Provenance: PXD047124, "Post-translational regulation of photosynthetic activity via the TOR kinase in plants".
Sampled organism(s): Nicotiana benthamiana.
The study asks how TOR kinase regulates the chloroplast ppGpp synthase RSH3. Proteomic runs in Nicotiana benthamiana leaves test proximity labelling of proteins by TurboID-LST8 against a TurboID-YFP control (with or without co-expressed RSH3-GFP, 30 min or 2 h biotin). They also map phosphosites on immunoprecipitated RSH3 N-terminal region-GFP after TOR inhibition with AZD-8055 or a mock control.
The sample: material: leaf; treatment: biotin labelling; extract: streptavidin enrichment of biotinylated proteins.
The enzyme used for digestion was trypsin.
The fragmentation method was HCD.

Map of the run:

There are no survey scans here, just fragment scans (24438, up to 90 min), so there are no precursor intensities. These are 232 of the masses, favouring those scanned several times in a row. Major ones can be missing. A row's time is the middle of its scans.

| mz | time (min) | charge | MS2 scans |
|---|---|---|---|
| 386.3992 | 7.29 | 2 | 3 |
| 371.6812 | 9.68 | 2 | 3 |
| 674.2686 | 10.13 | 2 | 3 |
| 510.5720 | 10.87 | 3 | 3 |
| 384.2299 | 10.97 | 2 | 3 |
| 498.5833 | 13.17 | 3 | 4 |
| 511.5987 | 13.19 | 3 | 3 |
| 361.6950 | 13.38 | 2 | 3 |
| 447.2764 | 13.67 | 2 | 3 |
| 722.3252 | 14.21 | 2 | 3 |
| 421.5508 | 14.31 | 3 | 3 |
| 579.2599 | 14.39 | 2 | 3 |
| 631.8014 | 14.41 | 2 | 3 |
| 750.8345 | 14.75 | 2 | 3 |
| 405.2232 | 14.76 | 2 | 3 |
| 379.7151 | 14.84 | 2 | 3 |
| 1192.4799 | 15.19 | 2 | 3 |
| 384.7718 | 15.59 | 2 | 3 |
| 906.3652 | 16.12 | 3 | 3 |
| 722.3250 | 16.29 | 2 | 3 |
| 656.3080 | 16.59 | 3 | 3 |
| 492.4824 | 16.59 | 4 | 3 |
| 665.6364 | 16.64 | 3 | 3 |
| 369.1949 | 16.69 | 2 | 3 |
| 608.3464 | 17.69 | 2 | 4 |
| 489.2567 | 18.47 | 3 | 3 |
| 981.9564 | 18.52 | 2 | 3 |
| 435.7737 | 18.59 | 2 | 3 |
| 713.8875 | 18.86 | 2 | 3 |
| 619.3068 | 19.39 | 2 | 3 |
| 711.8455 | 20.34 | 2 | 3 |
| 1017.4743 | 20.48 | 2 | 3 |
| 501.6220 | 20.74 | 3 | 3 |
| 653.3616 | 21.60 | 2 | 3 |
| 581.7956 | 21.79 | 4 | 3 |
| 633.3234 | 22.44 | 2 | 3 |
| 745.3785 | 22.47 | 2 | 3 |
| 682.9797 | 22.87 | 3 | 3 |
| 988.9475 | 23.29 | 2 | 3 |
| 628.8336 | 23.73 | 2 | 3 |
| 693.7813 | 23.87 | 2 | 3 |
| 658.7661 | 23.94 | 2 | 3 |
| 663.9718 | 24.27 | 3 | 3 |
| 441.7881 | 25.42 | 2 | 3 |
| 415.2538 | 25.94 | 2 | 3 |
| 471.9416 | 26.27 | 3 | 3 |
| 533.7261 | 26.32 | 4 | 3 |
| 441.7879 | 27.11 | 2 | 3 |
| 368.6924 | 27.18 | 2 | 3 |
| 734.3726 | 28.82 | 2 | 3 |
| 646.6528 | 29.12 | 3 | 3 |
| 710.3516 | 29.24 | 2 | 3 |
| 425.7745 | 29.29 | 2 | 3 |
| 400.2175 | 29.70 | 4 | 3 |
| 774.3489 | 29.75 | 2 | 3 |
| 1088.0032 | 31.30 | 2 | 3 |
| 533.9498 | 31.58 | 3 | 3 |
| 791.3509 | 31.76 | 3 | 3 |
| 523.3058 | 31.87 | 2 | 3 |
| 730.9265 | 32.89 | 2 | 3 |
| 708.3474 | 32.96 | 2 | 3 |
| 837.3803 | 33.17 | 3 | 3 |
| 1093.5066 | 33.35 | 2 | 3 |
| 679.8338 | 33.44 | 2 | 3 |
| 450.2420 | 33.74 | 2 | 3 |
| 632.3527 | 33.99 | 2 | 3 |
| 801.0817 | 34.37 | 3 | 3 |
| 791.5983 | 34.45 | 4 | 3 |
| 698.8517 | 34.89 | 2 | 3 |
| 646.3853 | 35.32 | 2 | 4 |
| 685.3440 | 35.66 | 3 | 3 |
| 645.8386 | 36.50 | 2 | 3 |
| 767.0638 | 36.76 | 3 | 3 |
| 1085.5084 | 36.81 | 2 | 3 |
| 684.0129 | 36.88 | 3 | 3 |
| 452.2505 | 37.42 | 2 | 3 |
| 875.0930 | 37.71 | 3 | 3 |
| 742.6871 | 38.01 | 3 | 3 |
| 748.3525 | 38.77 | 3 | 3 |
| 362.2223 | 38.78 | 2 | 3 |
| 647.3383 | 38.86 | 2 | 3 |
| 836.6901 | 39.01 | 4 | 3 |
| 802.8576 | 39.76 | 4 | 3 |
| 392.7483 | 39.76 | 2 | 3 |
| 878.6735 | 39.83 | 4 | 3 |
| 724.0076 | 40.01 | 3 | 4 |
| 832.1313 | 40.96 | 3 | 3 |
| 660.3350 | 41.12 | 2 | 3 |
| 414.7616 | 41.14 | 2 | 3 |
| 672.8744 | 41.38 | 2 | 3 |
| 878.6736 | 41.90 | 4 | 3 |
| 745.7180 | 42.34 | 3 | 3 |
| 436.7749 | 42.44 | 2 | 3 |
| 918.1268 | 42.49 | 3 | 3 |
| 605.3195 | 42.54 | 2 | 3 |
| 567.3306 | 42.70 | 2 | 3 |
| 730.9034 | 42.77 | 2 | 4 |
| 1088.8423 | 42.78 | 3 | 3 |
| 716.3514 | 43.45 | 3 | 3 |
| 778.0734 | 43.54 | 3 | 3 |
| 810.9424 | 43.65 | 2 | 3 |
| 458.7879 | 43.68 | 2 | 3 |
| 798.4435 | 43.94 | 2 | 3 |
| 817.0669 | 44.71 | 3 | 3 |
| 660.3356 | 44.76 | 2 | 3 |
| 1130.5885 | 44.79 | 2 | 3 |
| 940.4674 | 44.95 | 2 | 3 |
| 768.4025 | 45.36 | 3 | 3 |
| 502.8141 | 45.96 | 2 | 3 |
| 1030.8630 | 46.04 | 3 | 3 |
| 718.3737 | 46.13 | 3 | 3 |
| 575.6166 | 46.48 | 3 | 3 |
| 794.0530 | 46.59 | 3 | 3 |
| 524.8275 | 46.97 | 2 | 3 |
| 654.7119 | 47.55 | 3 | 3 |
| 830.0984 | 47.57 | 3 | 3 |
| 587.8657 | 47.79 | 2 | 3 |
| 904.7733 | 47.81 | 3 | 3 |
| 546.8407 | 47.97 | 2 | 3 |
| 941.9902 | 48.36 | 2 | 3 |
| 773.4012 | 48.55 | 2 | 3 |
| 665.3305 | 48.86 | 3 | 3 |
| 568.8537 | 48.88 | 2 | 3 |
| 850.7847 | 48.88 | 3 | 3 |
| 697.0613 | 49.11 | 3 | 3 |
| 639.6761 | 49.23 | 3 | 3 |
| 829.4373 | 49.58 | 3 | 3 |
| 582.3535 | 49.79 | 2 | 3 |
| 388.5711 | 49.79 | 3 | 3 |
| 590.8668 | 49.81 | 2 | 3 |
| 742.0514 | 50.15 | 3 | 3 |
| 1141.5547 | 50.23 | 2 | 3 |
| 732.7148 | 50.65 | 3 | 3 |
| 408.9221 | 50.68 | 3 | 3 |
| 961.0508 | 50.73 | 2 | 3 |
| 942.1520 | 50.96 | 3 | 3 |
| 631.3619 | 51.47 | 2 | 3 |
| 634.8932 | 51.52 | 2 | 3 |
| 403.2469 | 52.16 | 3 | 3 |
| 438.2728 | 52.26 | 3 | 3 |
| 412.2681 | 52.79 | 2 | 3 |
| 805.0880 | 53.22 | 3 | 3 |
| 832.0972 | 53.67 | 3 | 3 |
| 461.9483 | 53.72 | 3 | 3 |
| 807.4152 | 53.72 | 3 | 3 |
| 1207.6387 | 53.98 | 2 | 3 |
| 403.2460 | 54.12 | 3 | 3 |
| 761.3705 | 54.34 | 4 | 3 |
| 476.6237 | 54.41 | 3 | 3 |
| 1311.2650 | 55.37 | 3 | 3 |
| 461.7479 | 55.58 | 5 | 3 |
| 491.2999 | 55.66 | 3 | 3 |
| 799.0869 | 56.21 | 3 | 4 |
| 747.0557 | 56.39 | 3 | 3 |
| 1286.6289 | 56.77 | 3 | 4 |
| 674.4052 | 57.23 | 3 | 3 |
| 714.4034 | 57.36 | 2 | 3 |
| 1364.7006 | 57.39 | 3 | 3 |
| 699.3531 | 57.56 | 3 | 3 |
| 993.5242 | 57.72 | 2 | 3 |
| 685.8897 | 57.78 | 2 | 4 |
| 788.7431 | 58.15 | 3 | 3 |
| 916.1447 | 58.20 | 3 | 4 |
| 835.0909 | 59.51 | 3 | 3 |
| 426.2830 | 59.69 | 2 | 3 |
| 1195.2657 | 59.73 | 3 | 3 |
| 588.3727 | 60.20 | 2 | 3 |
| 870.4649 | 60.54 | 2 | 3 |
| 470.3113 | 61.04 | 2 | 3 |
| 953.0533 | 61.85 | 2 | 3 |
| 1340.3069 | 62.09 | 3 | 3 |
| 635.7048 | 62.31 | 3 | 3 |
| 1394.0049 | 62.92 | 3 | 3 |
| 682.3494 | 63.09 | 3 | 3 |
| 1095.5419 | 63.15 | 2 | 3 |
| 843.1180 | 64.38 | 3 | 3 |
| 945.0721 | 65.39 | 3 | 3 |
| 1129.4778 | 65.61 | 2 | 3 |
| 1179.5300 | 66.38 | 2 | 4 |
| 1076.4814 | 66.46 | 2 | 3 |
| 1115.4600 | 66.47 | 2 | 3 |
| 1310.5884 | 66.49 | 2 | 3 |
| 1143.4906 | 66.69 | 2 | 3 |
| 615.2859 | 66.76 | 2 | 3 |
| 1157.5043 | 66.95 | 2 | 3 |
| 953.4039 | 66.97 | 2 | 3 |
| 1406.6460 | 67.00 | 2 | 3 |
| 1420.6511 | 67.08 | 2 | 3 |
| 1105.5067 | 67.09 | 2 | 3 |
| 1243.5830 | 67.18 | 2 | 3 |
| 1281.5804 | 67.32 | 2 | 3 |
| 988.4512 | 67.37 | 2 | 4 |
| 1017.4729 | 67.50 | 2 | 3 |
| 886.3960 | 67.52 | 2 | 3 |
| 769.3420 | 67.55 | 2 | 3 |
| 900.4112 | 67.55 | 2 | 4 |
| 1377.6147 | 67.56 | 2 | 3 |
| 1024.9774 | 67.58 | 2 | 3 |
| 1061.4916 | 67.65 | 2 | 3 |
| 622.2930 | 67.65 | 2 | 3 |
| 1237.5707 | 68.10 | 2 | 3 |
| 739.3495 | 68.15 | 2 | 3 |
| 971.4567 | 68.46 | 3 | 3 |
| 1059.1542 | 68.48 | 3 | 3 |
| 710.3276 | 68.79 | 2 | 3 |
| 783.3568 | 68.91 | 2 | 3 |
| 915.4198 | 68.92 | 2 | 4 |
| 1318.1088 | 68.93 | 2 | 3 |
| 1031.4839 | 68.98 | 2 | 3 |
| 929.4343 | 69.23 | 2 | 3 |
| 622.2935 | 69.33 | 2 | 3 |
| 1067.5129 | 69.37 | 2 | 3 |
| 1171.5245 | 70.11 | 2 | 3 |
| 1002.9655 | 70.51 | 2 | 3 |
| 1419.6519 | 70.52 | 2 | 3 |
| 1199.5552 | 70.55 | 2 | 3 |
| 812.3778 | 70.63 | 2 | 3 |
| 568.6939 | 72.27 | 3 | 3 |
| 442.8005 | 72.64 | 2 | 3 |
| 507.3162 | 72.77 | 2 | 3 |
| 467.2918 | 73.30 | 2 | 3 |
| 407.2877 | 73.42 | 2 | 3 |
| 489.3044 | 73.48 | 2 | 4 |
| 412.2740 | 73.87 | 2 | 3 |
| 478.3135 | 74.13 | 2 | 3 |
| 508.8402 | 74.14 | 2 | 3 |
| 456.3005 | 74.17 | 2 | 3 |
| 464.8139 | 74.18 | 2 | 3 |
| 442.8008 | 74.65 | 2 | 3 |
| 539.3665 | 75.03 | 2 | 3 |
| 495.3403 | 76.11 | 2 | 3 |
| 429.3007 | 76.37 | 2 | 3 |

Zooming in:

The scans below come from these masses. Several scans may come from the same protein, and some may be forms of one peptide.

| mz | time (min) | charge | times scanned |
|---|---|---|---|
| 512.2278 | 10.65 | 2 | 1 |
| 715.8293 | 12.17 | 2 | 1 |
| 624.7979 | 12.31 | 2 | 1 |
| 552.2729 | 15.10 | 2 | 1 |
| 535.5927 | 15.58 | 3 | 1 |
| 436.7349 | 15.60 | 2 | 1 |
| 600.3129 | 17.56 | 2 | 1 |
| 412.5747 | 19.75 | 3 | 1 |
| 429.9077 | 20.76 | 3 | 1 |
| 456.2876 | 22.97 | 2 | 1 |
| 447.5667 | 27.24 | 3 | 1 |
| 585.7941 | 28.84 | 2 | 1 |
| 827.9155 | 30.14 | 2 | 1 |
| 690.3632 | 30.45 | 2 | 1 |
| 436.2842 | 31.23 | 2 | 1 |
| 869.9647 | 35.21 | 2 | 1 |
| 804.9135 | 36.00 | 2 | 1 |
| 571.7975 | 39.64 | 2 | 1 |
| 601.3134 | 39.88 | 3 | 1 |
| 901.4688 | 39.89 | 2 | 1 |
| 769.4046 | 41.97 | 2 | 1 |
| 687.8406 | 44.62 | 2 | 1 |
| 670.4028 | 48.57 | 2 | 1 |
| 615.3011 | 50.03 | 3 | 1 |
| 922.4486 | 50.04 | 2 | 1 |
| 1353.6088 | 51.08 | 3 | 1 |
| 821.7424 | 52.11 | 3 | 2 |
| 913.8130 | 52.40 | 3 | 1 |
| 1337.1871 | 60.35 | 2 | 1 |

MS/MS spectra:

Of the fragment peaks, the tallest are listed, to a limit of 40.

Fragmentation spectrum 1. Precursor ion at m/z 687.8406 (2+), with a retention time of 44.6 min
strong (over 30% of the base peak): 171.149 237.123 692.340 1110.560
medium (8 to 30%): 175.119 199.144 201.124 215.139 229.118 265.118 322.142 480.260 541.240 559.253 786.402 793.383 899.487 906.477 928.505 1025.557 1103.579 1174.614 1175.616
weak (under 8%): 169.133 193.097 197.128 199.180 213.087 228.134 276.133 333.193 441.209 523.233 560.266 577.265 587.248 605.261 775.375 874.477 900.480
Peak identities: y2 +WK 333.19, y3 +F 480.26, y5 +PD 692.34, y6 +T 793.38, y7 +L 906.48, y9 +GF 1110.56, b2 +TY 265.12, b3 +G 322.14, y6-H2O 775.38, a2 237.12, int LT-H2O 197.13, int PD 213.09, int LT 215.14
Peptide call: TYGFLTPDFWK
Est. probability: 99%
Protein: Small ribosomal subunit protein uS5 (LOC104243561, A0A1U7Y544, Nicotiana sylvestris)

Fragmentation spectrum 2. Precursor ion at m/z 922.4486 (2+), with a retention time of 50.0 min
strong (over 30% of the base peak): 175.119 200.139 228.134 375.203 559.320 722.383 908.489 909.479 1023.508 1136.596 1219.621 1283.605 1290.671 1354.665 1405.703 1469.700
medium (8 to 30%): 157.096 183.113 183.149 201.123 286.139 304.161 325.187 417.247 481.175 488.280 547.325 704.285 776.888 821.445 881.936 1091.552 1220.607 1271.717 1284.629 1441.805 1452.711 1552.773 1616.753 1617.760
Peak identities: y1 +R 175.12, y2 +E 304.16, y3 +L 417.25, y4 +A 488.28, y5 +A 559.32, y6 +Y 722.38, y7 +V 821.45, y8 +S 908.49, y9 +D 1023.51, y10 +L 1136.60, y12 +AM[Oxidation] 1354.67, y13 +D 1469.70, y14 +F 1616.75, b2 +NL 228.13, b3 +F 375.20, y12-CH4SO 1290.67, y13-CH4SO 1405.70, a2 200.14, int FDAM[Oxidation] 481.18, y14 iso1 1617.76
Peptide call: NLFDAM[Oxidation]LDSVYAALER
Est. probability: 99%
Protein: Glucan endo-1,3-beta-glucosidase, basic vacuolar isoform GGIB50 (P23546, Nicotiana tabacum)

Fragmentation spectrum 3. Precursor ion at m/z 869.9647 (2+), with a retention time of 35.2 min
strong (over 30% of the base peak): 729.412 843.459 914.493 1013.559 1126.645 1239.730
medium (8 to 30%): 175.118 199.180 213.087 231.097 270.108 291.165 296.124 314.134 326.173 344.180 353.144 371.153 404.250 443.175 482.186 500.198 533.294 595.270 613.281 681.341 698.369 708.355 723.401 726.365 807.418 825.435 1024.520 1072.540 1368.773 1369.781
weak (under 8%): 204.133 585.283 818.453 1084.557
Peak identities: y2 +GK 204.13, y3 +S 291.17, y4 +L 404.25, y5 +E 533.29, y7 +PV 729.41, y8 +N 843.46, y9 +A 914.49, y10 +V 1013.56, y11 +L 1126.65, y12 +L 1239.73, y13 +E 1368.77, b3 +GPD 270.11, b4 +T 371.15, b5 +E 500.20, b6 +L 613.28, b7 +L 726.37, b8 +V 825.44, b4-H2O 353.14, b5-H2O 482.19, b6-H2O 595.27, b7-H2O 708.36, b8-H2O 807.42, a6 585.28, a7 698.37, int PD 213.09, int TE 231.10, int PDT-H2O 296.12, int PDT 314.13, int PVE 326.17, int TEL 344.18, int PDTE 443.18, y13 iso1 1369.78
Peptide call: GPDTELLVANPVELSGK
Est. probability: 99%
Protein: ACT domain-containing protein ACR (LOC104241112, A0A1U7Y501, Nicotiana sylvestris)

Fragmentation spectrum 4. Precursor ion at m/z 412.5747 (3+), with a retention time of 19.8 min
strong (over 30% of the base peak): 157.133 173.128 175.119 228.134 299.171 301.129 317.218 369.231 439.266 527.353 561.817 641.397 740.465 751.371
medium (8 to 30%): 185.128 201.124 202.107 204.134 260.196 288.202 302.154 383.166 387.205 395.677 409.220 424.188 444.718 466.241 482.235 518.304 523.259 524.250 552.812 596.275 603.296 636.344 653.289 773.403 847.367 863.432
Peak identities: y2 +LK 260.20, y3 +G 317.22, y5 +PL 527.35, y6 +N 641.40, y7 +V 740.47, y8++ +H 439.27, y10++ +GT 518.30, y11++ +S 561.82, b2 +IS 201.12, y11-H2O++ 552.81, a2 173.13, int SGTH 383.17
Peptide call: ISGTHVNPLGLK
Est. probability: 99%
Protein: tRNA (guanine(26)-N(2))-dimethyltransferase (LOC104214318, A0A1U7V205, Nicotiana sylvestris)

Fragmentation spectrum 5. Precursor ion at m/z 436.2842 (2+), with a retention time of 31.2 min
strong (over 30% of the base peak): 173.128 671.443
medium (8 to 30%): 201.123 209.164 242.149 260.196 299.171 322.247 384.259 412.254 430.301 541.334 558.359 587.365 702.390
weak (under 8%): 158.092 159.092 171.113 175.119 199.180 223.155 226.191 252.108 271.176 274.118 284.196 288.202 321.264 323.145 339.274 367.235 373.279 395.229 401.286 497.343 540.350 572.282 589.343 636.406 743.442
Peak identities: y2 +LK 260.20, y3 +I 373.28, y4 +G 430.30, y5 +Q 558.36, y6 +L 671.44, b2 +SL 201.12, y5-NH3 541.33, a2 173.13, int GI 171.11, int LQ 242.15, int GIL 284.20, int LQG 299.17, int LLQG 412.25
Peptide call: SLLQGILK
Est. probability: 95%
Protein: Uncharacterized protein LOC104232422 isoform X1 (LOC104232422, A0A1U7WZA3, Nicotiana sylvestris)

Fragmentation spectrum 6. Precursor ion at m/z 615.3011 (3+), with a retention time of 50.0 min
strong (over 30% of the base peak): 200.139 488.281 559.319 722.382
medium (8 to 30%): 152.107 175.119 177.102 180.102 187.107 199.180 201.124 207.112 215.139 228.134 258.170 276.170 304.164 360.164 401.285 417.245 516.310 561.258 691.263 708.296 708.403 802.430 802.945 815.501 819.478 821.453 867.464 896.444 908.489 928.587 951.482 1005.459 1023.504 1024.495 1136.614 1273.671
Same neutral mass as scan 2, at another charge and at about the same time. Recurring here: that scan's y2, y3, y4, y5, y6, y7, y8 and y9.
Peak identities: y1 +R 175.12, y2 +E 304.16, y3 +L 417.25, y4 +A 488.28, y5 +A 559.32, y6 +Y 722.38, y7 +V 821.45, y8 +S 908.49, y9 +D 1023.50, b2 +NL 228.13, b5 +FDA 561.26, b6 +M[Oxidation] 708.30, b6-NH3 691.26, a2 200.14, int SV 187.11
Peptide call: NLFDAM[Oxidation]LDSVYAALER
Est. probability: 99%
Protein: Glucan endo-1,3-beta-glucosidase, basic vacuolar isoform GGIB50 (P23546, Nicotiana tabacum)

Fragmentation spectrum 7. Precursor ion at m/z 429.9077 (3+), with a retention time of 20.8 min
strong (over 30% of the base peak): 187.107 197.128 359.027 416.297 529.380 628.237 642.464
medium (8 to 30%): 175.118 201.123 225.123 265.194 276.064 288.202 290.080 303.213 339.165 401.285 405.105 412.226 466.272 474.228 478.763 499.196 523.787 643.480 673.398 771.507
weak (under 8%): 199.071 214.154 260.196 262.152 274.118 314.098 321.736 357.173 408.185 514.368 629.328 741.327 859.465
Peak identities: y2 +RK 303.21, y3 +I 416.30, y4 +L 529.38, y4++ 265.19, y5 +I 642.46, y5++ 321.74, y6 +E 771.51, y7++ +C[Carbamidomethyl] 466.27, y8++ +D 523.79, b3 +QLD 357.17, b2-NH3 225.12, b3-H2O 339.17, b4-H2O 499.20, b5-H2O 628.24, b6-H2O 741.33, a2 214.15, int DC[Carbamidomethyl] 276.06, int C[Carbamidomethyl]E 290.08, int DC[Carbamidomethyl]E 405.11
Peptide call: QLDC[Carbamidomethyl]EILIRK
Est. probability: 99%
Protein: Biotin carboxyl carrier protein of acetyl-CoA carboxylase (LOC104211915, A0A1U7UYW6, Nicotiana sylvestris)

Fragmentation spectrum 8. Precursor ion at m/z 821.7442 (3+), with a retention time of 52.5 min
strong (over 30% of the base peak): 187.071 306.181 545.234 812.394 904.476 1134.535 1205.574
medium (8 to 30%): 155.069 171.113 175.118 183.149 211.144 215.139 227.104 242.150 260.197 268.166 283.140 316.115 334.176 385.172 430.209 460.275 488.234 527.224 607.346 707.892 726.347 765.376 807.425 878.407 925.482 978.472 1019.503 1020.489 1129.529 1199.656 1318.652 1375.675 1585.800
Peak identities: y2 +LK 260.20, y4 +AE 460.28, y5 +F 607.35, y7 +EA 807.43, y8 +P 904.48, y9 +D 1019.50, y10 +D 1134.54, y11 +A 1205.57, y12 +L 1318.65, y13 +G 1375.68, y15 +PL 1585.80, b1 +[Carbamidomethyl]-I 171.11, b2 +Y 334.18, b8 878.41, a2 306.18, int PL-CO 183.15, int AD 187.07, int PL 211.14, int PE 227.10, int GLA 242.15, int PLG 268.17, int PGGA 283.14, int PGGAF 430.21, int PGGAFD 545.23
Peptide call: [Carbamidomethyl]-IYPGGAFDPLGLADDPEAFAELK
Est. probability: 85%
Lower-ranked matches: something else - 15%
Protein: Chlorophyll a-b binding protein 36, chloroplastic (CAB36, P27494, Nicotiana tabacum)

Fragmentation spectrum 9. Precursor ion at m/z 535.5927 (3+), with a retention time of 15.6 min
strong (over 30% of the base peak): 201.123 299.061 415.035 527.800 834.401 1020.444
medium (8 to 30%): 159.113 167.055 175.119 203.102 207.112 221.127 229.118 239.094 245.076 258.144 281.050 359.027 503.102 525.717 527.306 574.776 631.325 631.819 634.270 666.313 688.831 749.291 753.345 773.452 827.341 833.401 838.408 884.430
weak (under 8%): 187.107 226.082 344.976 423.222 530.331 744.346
Peak identities: y5 634.27, y6 +D 749.29, y9 +GTL 1020.44, y10++ +K 574.78, y11++ +I 631.33, y12++ +D 688.83, y13++ +E 753.35, b2 +VE 229.12, y2-NH3 258.14, y13-H2O++ 744.35, a2 201.12
Peptide call: VEDIKGTLDDDEQK
Est. probability: 99%
Protein: RuBisCO large subunit-binding protein subunit beta, chloroplastic-like (LOC104240245, A0A1U7XUK7, Nicotiana sylvestris)

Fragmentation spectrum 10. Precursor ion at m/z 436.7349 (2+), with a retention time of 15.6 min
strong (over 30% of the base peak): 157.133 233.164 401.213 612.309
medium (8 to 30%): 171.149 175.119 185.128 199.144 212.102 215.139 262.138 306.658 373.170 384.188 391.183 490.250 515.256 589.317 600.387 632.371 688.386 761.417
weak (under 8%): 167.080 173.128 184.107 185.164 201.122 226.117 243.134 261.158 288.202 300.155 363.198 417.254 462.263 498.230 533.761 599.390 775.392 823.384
Peak identities: y1 +R 175.12, y3 +PE 401.21, y4 +N 515.26, y5 +P 612.31, y5++ 306.66, y6++ +L 363.20, b2 +FL 261.16, y3-NH3 384.19, y4-NH3 498.23, a2 233.16, int PN-CO 184.11, int PN 212.10
Peptide call: FLPNPER
Est. probability: 99%
Protein: tRNA (guanine(26)-N(2))-dimethyltransferase (LOC104214318, A0A1U7V205, Nicotiana sylvestris)
Likely also present: ALVVVEDK/2 at m/z 436.76, with b2 185.13, y2 262.14, y3 391.18, y4 490.25, y5 589.32, y6 688.39

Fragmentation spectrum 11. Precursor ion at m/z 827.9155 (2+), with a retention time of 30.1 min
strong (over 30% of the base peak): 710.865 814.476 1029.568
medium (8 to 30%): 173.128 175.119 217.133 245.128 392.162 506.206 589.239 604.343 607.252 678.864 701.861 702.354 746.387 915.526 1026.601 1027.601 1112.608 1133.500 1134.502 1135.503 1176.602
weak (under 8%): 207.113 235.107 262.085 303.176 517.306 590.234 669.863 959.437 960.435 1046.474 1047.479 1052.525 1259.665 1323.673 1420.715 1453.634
Peak identities: y1 +R 175.12, y2 +Q 303.18, y4 +TI 517.31, y5 +S 604.34, y7 +PI 814.48, y8 +T 915.53, y9 +N 1029.57, y10 +M[Oxidation] 1176.60, y11 +F 1323.67, y12 +P 1420.72, y12++ 710.87, y13++ +A 746.39, b2 +YA 235.11, y10-CH4SO 1112.61, y11-CH4SO 1259.67, y12-CH4SO++ 678.86, y12-H2O++ 701.86, y12-NH3++ 702.35, a2 207.11, int PF-CO 217.13, int PF 245.13, int M[Oxidation]N 262.09, int PFM[Oxidation] 392.16, int PFM[Oxidation]N 506.21, int PFM[Oxidation]NT 607.25
Peptide call: YAPFM[Oxidation]NTPISTIQR
Est. probability: 99%
Protein: Transmembrane protein 33 homolog (LOC104224629, A0A1U7W3J0, Nicotiana sylvestris)

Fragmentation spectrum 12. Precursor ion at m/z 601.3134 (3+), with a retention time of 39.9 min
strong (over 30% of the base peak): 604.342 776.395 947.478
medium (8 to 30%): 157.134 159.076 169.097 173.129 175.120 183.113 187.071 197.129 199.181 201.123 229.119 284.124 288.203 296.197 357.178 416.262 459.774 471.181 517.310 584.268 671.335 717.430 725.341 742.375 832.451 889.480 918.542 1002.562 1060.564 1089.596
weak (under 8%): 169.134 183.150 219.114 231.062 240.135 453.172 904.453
Peak identities: y1 +R 175.12, y2 +L 288.20, y3 +Q 416.26, y4 +T 517.31, y5 +S 604.34, y6 +I 717.43, y7 +D 832.45, y8 +D 947.48, y9 +I 1060.56, b2 +ID 229.12, b3 +Q 357.18, b6 +LNS 671.34, b7 +A 742.38, b7-NH3 725.34, a2 201.12, int SA 159.08, int DD 231.06
Peptide call: IDQLNSAIDDISTQLR
Est. probability: 99%
Protein: Uncharacterized protein LOC104234463 (LOC104234463, A0A1U7X650, Nicotiana sylvestris)

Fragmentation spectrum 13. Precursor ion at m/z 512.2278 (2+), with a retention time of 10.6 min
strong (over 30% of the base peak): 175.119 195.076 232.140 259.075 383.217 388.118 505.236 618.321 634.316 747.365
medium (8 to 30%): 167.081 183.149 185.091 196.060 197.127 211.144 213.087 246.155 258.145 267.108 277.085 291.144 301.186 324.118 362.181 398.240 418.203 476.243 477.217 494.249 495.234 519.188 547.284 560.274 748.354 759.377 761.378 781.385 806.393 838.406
Peak identities: y1 +R 175.12, y2 +G 232.14, y4 +AD 418.20, y5 +S 505.24, y6 +I 618.32, y7 +E 747.37, b2 +EM[Oxidation] 277.09, b2-CH4SO 213.09, b2-H2O 259.08, b3-H2O 388.12
Peptide call: EM[Oxidation]EISADGR
Est. probability: 90%
Protein: Long chain acyl-CoA synthetase 9, chloroplastic-like (LOC107799429, A0A1S4AN21, Nicotiana tabacum)
Likely also present: AGGGFSASGAGGK/2 at m/z 512.25, with y7 547.28, y8 634.32, y9 781.39, y10 838.41

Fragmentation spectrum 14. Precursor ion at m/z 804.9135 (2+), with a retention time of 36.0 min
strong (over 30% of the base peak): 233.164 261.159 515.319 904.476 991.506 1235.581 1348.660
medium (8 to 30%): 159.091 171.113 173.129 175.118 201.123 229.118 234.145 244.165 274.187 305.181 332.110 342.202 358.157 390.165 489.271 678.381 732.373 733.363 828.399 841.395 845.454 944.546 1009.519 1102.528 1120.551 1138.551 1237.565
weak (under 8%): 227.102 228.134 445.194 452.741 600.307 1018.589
Peak identities: y2 +SK 234.15, y3 +A 305.18, y5 +PL 515.32, y6 +Y 678.38, y8 +PE 904.48, y8++ 452.74, y9 +S 991.51, y10 +E 1120.55, y11 +D 1235.58, y12 +L 1348.66, b2 +FL 261.16, b4 +LD 489.27, b5-H2O 600.31, a2 233.16, int LD-CO 201.12, int PE 227.10, int LD 229.12, int DES 332.11, int LLD 342.20, int PEY 390.17, int LDES 445.19
Peptide call: FLLDESPEYPLASK
Est. probability: 99%
Protein: ACT domain-containing protein ACR (LOC104241112, A0A1U7Y501, Nicotiana sylvestris)

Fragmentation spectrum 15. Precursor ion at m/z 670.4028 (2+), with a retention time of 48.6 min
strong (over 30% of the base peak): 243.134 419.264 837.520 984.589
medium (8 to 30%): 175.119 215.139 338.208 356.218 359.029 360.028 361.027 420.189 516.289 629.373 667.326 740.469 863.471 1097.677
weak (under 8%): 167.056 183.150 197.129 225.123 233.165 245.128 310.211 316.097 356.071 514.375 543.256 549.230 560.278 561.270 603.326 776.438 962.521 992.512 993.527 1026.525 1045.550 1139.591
Peak identities: y1 +R 175.12, y4 +LLL 514.38, y6 +PE 740.47, y7 +P 837.52, y7++ 419.26, y8 +F 984.59, y9 +I 1097.68, b2 +EL 243.13, b3 +I 356.22, b2-H2O 225.12, b3-H2O 338.21, a2 215.14, int FP 245.13
Peptide call: ELIFPPELLLR
Est. probability: 99%
Protein: xanthine dehydrogenase (LOC104224061, A0A1U7W5N1, Nicotiana sylvestris)

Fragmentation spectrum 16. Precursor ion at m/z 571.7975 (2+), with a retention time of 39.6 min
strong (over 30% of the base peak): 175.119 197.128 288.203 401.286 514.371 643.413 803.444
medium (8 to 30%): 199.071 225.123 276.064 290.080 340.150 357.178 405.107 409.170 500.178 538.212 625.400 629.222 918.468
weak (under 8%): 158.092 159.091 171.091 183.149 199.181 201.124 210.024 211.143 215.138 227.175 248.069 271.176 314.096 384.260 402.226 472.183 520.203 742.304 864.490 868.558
Peak identities: y1 +R 175.12, y2 +I 288.20, y3 +L 401.29, y4 +I 514.37, y5 +E 643.41, y6 +C[Carbamidomethyl] 803.44, y6++ 402.23, y7 +D 918.47, b2 +[Gln->pyro-Glu]-QL 225.12, b3 +D 340.15, b4 +C[Carbamidomethyl] 500.18, b5 +E 629.22, b6 +I 742.30, y1-NH3 158.09, y2-NH3 271.18, y3-NH3 384.26, y5-H2O 625.40, a2 197.13, a4 472.18, int IL-CO 199.18, int IL 227.18, int DC[Carbamidomethyl]-CO 248.07, int DC[Carbamidomethyl] 276.06, int C[Carbamidomethyl]E 290.08, int DC[Carbamidomethyl]E 405.11
Peptide call: [Gln->pyro-Glu]-QLDC[Carbamidomethyl]EILIR
Est. probability: 99%
Protein: Biotin carboxyl carrier protein of acetyl-CoA carboxylase (LOC104211915, A0A1U7UYW6, Nicotiana sylvestris)

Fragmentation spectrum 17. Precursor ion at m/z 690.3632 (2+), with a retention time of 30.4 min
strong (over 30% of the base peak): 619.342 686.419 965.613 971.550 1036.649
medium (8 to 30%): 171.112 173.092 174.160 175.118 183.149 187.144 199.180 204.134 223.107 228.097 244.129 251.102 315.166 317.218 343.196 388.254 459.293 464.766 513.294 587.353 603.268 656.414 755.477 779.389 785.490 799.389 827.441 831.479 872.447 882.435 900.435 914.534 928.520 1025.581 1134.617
Peak identities: y2 +GK 204.13, y3 +L 317.22, y4 +A 388.25, y5 +A 459.29, y6 +Q 587.35, y7 +V 686.42, y8 +V 785.49, y9 +E 914.53, y10 +G 971.55, y11 +Y 1134.62, b3-H2O 228.10
Peptide call: ASSYGEVVQAALGK
Est. probability: 99%
Protein: Probable sodium-coupled neutral amino acid transporter 6 (LOC104226129, A0A1U7WPY9, Nicotiana sylvestris)

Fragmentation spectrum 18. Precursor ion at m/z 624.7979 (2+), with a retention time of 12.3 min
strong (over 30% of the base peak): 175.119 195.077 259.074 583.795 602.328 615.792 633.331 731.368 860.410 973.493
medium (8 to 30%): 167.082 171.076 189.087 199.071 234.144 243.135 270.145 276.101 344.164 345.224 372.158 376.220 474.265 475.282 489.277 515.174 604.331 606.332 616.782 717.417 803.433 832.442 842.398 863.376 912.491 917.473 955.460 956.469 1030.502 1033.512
Peak identities: y1 +R 175.12, y3 +AV 345.22, y4 +E 474.27, y5 +Q 602.33, y6 +E 731.37, y7 +E 860.41, y8 +I 973.49, b2 +QM[Oxidation] 276.10, y7-H2O 842.40, y8-NH3 956.47, b2-NH3 259.07, b3-NH3 372.16, prec-H2O++ 615.79, int IE 243.14
Peptide call: QM[Oxidation]IEEQEAVR
Est. probability: 99%
Protein: Uncharacterized protein LOC104232422 isoform X1 (LOC104232422, A0A1U7WZA3, Nicotiana sylvestris)

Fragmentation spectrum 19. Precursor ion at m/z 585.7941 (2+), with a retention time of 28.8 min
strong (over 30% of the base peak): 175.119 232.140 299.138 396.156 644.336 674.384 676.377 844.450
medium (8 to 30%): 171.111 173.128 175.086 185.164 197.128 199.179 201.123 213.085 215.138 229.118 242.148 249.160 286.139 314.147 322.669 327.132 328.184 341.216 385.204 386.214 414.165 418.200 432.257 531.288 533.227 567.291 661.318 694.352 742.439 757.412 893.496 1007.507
Peak identities: y1 +R 175.12, y2 +G 232.14, y4 +IS 432.26, y6 +PD 644.34, y6++ 322.67, y7 +L 757.41, y8 +S 844.45, y9 +Y 1007.51, b2 +YY 327.13, b3 +S 414.17, b3-H2O 396.16, a2 299.14, int SL-CO 173.13, int SL 201.12, int PD 213.09, int DI 229.12
Peptide call: YYSLPDISGR
Est. probability: 99%
Protein: Ethylene-insensitive protein 2 (LOC104233577, A0A1U7XEA4, Nicotiana sylvestris)

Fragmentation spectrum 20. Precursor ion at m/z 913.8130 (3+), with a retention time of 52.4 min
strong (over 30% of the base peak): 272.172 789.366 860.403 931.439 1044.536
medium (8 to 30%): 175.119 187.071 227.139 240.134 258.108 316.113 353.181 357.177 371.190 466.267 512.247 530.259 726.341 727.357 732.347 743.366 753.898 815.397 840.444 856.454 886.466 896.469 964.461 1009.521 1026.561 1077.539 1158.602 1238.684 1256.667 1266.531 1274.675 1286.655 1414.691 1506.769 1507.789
Peak identities: y1 +R 175.12, y2 +P 272.17, y6 732.35, y7 +G 789.37, y8 +A 860.40, y9 +A 931.44, y10 +L 1044.54, y12 +EL 1286.66, y13 +Q 1414.69, b6 530.26, b8 +NV 743.37, b9 +L 856.45, b11 +GI 1026.56, b6-H2O 512.25, b8-NH3 726.34, b11-NH3 1009.52, int QE 258.11, int QEL-H2O 353.18, int EVQ 357.18, int QEL 371.19
Peptide call: GSASNINVLGIAEVQELLAAGSC[Carbamidomethyl]NVPR
Est. probability: 90%
Protein: Uncharacterized protein LOC104232422 isoform X1 (LOC104232422, A0A1U7WZA3, Nicotiana sylvestris)

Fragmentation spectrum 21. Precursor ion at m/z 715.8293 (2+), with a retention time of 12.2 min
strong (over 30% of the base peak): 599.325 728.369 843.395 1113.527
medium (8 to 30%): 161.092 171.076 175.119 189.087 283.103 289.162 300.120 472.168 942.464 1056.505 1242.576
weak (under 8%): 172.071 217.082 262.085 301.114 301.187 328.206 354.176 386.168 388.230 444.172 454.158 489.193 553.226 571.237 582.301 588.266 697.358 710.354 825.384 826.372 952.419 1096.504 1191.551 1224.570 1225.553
Peak identities: y1 +R 175.12, y2 +N 289.16, y3 +V 388.23, y5 +PN 599.33, y6 +E 728.37, y7 +D 843.40, y8 +V 942.46, y9 +N 1056.51, y10 +G 1113.53, y11 +E 1242.58, b2 +TS 189.09, b5 +EGN 489.19, b6 +V 588.27, y5-NH3 582.30, y6-H2O 710.35, y7-H2O 825.38, y7-NH3 826.37, y10-NH3 1096.50, y11-H2O 1224.57, y11-NH3 1225.55, b2-H2O 171.08, b3-H2O 300.12, b5-NH3 472.17, b6-NH3 571.24, a2 161.09, int GN 172.07, int SE 217.08, int EGN-H2O 283.10, int EGN 301.11, int GNVD 386.17
Peptide call: TSEGNVDEPNVNR
Est. probability: 99%
Protein: Nuclear pore complex protein Nup50d (NbNup50d, W6JPQ8, Nicotiana benthamiana)

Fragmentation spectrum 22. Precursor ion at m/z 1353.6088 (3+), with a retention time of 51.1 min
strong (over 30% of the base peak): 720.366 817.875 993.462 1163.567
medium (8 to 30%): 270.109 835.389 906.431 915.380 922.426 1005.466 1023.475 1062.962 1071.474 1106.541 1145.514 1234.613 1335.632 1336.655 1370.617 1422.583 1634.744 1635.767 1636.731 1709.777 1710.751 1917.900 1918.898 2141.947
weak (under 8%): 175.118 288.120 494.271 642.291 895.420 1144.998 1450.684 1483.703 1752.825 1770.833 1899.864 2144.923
Peak identities: y1 +R 175.12, y4 +TFA 494.27, y6 +PE 720.37, y7 +D 835.39, y8 +A 906.43, y9 +S 993.46, y10 +L 1106.54, y11 +G 1163.57, y12 +A 1234.61, y13 +T 1335.63, y14 +D 1450.68, y16 +GW[Oxidation] 1709.78, y20 2141.95, y20++ 1071.47, y21++ +F 1145.00, b8 922.43, b9 +T 1023.48, b12 +PSY 1370.62, b13 +L 1483.70, b16 +TGE 1770.83, b17 +F 1917.90, y15-H2O 1634.74, y15-H2O++ 817.88, y20-NH3++ 1062.96, b9-H2O 1005.47, b16-H2O 1752.83, b17-H2O 1899.86, int PGD 270.11, int TGE 288.12, b17 iso1 1918.90
Peptide call: YLGPFSEQTPSYLTGEFPGDYGW[Oxidation]DTAGLSADPETFAR
Est. probability: 60%
Lower-ranked matches: YLGPFSEQTPSYLTGEFP[Oxidation]GDYGWDTAGLSADPETFAR - 10%; something else - 30%
Protein: Chlorophyll a-b binding protein 36, chloroplastic (CAB36, P27494, Nicotiana tabacum), if the peptide is right

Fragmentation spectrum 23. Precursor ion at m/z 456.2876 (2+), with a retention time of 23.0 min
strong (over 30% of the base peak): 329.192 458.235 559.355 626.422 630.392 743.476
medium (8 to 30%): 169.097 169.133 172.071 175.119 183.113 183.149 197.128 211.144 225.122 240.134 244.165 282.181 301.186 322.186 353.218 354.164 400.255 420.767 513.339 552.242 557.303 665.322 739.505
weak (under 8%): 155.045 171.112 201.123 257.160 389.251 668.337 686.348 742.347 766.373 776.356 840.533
Peak identities: y1 +R 175.12, y3 +LT 389.25, y5 +GI 559.36, y6 +A 630.39, y7 +I 743.48, y8 +P 840.53, y8++ 420.77, b2 +AP 169.10, b3 +I 282.18, b4 +A 353.22
Peptide call: APIAGILTR
Est. probability: 99%
Protein: Chloride channel protein (LOC104219537, A0A1U7VKK4, Nicotiana sylvestris)

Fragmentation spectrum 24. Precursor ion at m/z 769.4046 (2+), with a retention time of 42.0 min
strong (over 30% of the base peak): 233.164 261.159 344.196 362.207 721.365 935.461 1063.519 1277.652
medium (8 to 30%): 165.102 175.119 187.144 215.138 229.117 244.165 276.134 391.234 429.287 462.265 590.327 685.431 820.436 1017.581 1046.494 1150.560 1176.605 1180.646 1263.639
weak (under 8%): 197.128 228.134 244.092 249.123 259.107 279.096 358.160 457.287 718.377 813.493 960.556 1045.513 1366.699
Peak identities: y1 +R 175.12, y4 +STV 462.27, y5 +Q 590.33, y6 +M 721.37, y7 +V 820.44, y8 +D 935.46, y9 +Q 1063.52, y10 +I 1176.61, y11 +T 1277.65, b2 +LF 261.16, b3 +T 362.21, b6 +IQD 718.38, y9-H2O 1045.51, y9-NH3 1046.49, b3-H2O 344.20, a2 233.16, int TI-CO 187.14, int TI-H2O 197.13, int TI 215.14, int QD 244.09, int FT 249.12
Peptide call: LFTIQDVMQSTVR
Est. probability: 99%
Protein: Uncharacterized protein LOC104232422 isoform X1 (LOC104232422, A0A1U7WZA3, Nicotiana sylvestris)

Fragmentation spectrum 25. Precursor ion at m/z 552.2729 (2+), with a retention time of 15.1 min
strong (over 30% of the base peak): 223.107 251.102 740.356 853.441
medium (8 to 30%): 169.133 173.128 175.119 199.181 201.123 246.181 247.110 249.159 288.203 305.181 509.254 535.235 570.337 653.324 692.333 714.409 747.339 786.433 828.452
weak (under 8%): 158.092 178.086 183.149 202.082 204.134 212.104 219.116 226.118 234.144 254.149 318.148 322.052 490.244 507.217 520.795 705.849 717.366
Peak identities: y2 +SK 234.14, y3 +A 305.18, y6 +GYQ 653.32, y7 +S 740.36, y8 +I 853.44, b2 +SY 251.10, a2 223.11, int IS-CO 173.13, int IS 201.12
Peptide call: SYISGYQASK
Est. probability: 99%
Protein: Elongation factor 1-delta 1-like isoform X1 (LOC104238113, A0A1U7XW19, Nicotiana sylvestris)

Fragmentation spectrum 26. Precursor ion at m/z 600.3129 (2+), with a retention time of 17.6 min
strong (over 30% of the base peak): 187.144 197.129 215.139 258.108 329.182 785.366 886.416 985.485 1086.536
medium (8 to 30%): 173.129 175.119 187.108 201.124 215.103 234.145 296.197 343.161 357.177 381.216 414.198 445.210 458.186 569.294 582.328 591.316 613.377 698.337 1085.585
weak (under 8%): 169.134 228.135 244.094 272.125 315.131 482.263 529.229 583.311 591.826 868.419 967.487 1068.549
Peak identities: no ion series assigned
Peptide call: no peptide assigned

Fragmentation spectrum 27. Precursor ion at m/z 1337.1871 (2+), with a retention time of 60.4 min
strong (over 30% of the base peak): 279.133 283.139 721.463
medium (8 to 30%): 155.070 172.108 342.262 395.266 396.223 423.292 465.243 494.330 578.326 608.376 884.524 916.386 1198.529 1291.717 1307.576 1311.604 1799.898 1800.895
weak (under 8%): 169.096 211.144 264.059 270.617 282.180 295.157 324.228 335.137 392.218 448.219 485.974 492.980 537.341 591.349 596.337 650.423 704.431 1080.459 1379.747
Peak identities: y2 +PY 279.13, y3 +L 392.22, b2 +AP 169.10, b3 +L 282.18, b4 +L 395.27, b5 +V 494.33, b6 +N 608.38, b7 +I 721.46, b8 +Y 884.52, b11 +PYF 1291.72, b16 1799.90, b6-NH3 591.35, b7-NH3 704.43, int PL 211.14, int PGQ 283.14, int PLL 324.23, int PGQI 396.22, int PLLVN 537.34, int PGQISL 596.34, int PLLVNI 650.42, b16 iso1 1800.90
Peptide call: APLLVNIYPYFSYSGNPGQISLPY
Est. probability: 90%
Protein: Glucan endo-1,3-beta-glucosidase, basic vacuolar isoform GGIB50 (P23546, Nicotiana tabacum)

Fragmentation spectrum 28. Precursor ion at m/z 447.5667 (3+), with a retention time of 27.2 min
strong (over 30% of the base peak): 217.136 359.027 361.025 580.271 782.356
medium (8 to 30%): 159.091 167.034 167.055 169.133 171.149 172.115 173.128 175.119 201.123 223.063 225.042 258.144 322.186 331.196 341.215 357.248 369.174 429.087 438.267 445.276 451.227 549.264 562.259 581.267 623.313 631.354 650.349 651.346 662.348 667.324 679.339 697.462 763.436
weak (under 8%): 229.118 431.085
Peak identities: y1 +R 175.12, y2 +F 322.19, y3 +E 451.23, y4 +E 580.27, y5 +V 679.34, b5 549.26, b6 +I 662.35, y4-H2O 562.26
Peptide call: FKDASIVEEFR
Est. probability: 99%
Protein: Nuclear pore complex protein Nup50d (NbNup50d, W6JPQ8, Nicotiana benthamiana)

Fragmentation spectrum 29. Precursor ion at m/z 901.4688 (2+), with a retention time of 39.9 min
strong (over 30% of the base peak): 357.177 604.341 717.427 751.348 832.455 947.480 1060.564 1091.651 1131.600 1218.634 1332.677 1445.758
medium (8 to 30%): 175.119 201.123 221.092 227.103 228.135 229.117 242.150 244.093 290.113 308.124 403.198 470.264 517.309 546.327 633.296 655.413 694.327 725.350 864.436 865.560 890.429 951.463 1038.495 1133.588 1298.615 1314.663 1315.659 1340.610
Same neutral mass as scan 12, in a different charge state and at about the same time. Shared peaks include scan 12's b3, y1, y4, y5, y6, y7, y8 and y9.
Peak identities: y1 +R 175.12, y4 +TQL 517.31, y5 +S 604.34, y6 +I 717.43, y7 +D 832.46, y8 +D 947.48, y9 +I 1060.56, y10 +A 1131.60, y11 +S 1218.63, y12 +N 1332.68, y13 +L 1445.76, b2 +ID 229.12, b3 +Q 357.18, b4 +L 470.26, y12-H2O 1314.66, y12-NH3 1315.66, b7-NH3 725.35, a2 201.12, int LN 228.14, int QL 242.15, int DQ 244.09
Peptide call: IDQLNSAIDDISTQLR
Est. probability: 99%
Protein: Uncharacterized protein LOC104234463 (LOC104234463, A0A1U7X650, Nicotiana sylvestris)

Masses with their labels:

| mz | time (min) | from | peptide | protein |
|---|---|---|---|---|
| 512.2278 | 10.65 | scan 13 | EM[Oxidation]EISADGR | Long chain acyl-CoA synthetase 9, chloroplastic-like (A0A1S4AN21) |
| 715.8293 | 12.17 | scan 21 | TSEGNVDEPNVNR | NbNup50d |
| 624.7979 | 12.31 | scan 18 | QM[Oxidation]IEEQEAVR | Uncharacterized protein LOC104232422 isoform X1 (A0A1U7WZA3) |
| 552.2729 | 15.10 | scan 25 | SYISGYQASK | Elongation factor 1-delta 1-like isoform X1 (A0A1U7XW19) |
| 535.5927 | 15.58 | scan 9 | VEDIKGTLDDDEQK | RuBisCO large subunit-binding protein subunit beta, chloroplastic-like (A0A1U7XUK7) |
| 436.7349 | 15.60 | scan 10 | FLPNPER | tRNA (guanine(26)-N(2))-dimethyltransferase (A0A1U7V205) |
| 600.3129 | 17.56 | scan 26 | unknown | - |
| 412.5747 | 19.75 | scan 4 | ISGTHVNPLGLK | tRNA (guanine(26)-N(2))-dimethyltransferase (A0A1U7V205) |
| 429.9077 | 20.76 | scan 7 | QLDC[Carbamidomethyl]EILIRK | Biotin carboxyl carrier protein of acetyl-CoA carboxylase (A0A1U7UYW6) |
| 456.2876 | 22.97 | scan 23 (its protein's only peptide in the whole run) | APIAGILTR | Chloride channel protein (A0A1U7VKK4) (rests on one peptide) |
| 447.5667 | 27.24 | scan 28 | FKDASIVEEFR | NbNup50d |
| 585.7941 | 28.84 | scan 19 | YYSLPDISGR | Ethylene-insensitive protein 2 (A0A1U7XEA4) |
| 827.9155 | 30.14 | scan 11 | YAPFM[Oxidation]NTPISTIQR | Transmembrane protein 33 homolog (A0A1U7W3J0) |
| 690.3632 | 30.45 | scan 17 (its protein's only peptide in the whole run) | ASSYGEVVQAALGK | Probable sodium-coupled neutral amino acid transporter 6 (A0A1U7WPY9) (rests on one peptide) |
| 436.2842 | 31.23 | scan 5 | SLLQGILK | Uncharacterized protein LOC104232422 isoform X1 (A0A1U7WZA3) |
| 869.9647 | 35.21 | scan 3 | GPDTELLVANPVELSGK | ACT domain-containing protein ACR (A0A1U7Y501) |
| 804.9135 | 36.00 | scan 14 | FLLDESPEYPLASK | ACT domain-containing protein ACR (A0A1U7Y501) |
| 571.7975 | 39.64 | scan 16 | [Gln->pyro-Glu]-QLDC[Carbamidomethyl]EILIR | Biotin carboxyl carrier protein of acetyl-CoA carboxylase (A0A1U7UYW6) |
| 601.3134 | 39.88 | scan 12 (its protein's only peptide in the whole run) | IDQLNSAIDDISTQLR | Uncharacterized protein LOC104234463 (A0A1U7X650) (rests on one peptide) |
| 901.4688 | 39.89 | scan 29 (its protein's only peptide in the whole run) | IDQLNSAIDDISTQLR | Uncharacterized protein LOC104234463 (A0A1U7X650) (rests on one peptide) |
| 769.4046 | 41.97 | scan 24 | LFTIQDVMQSTVR | Uncharacterized protein LOC104232422 isoform X1 (A0A1U7WZA3) |
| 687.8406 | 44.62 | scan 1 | TYGFLTPDFWK | Small ribosomal subunit protein uS5 (A0A1U7Y544) |
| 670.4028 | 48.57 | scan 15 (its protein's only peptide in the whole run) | ELIFPPELLLR | xanthine dehydrogenase (A0A1U7W5N1) (rests on one peptide) |
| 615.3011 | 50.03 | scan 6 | NLFDAM[Oxidation]LDSVYAALER | Glucan endo-1,3-beta-glucosidase, basic vacuolar isoform GGIB50 (P23546) |
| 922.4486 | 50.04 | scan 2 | NLFDAM[Oxidation]LDSVYAALER | Glucan endo-1,3-beta-glucosidase, basic vacuolar isoform GGIB50 (P23546) |
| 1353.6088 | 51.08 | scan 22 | YLGPFSEQTPSYLTGEFPGDYGW[Oxidation]DTAGLSADPETFAR (uncertain) | CAB36, if the peptide is right |
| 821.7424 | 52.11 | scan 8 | [Carbamidomethyl]-IYPGGAFDPLGLADDPEAFAELK | CAB36 |
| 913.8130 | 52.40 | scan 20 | GSASNINVLGIAEVQELLAAGSC[Carbamidomethyl]NVPR | Uncharacterized protein LOC104232422 isoform X1 (A0A1U7WZA3) |
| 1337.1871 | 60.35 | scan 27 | APLLVNIYPYFSYSGNPGQISLPY | Glucan endo-1,3-beta-glucosidase, basic vacuolar isoform GGIB50 (P23546) |

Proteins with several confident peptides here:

- Scans 2, 6 and 27: 2 peptides of Glucan endo-1,3-beta-glucosidase, basic vacuolar isoform GGIB50 (P23546, Nicotiana tabacum). These scans cover residues 204-227 and 246-261 of its 370 residues.
- Scans 3 and 14: 2 peptides of ACT domain-containing protein ACR (LOC104241112, A0A1U7Y501, Nicotiana sylvestris). These scans cover residues 333-349 and 389-402 of its 419 residues.
- Scans 4 and 10: 2 peptides of tRNA (guanine(26)-N(2))-dimethyltransferase (LOC104214318, A0A1U7V205, Nicotiana sylvestris). These scans cover residues 460-471 and 533-539 of its 596 residues.
- Scans 5, 18, 20 and 24: 4 peptides of Uncharacterized protein LOC104232422 isoform X1 (LOC104232422, A0A1U7WZA3, Nicotiana sylvestris). These scans cover residues 282-308, 399-406, 410-419 and 422-434 of its 587 residues.
- Scans 7 and 16: 2 peptides of Biotin carboxyl carrier protein of acetyl-CoA carboxylase (LOC104211915, A0A1U7UYW6, Nicotiana sylvestris). These scans cover residues 140-149 of its 289 residues.
- Scans 21 and 28: 2 peptides of Nuclear pore complex protein Nup50d (NbNup50d, W6JPQ8, Nicotiana benthamiana). These scans cover residues 130-142 and 412-422 of its 448 residues.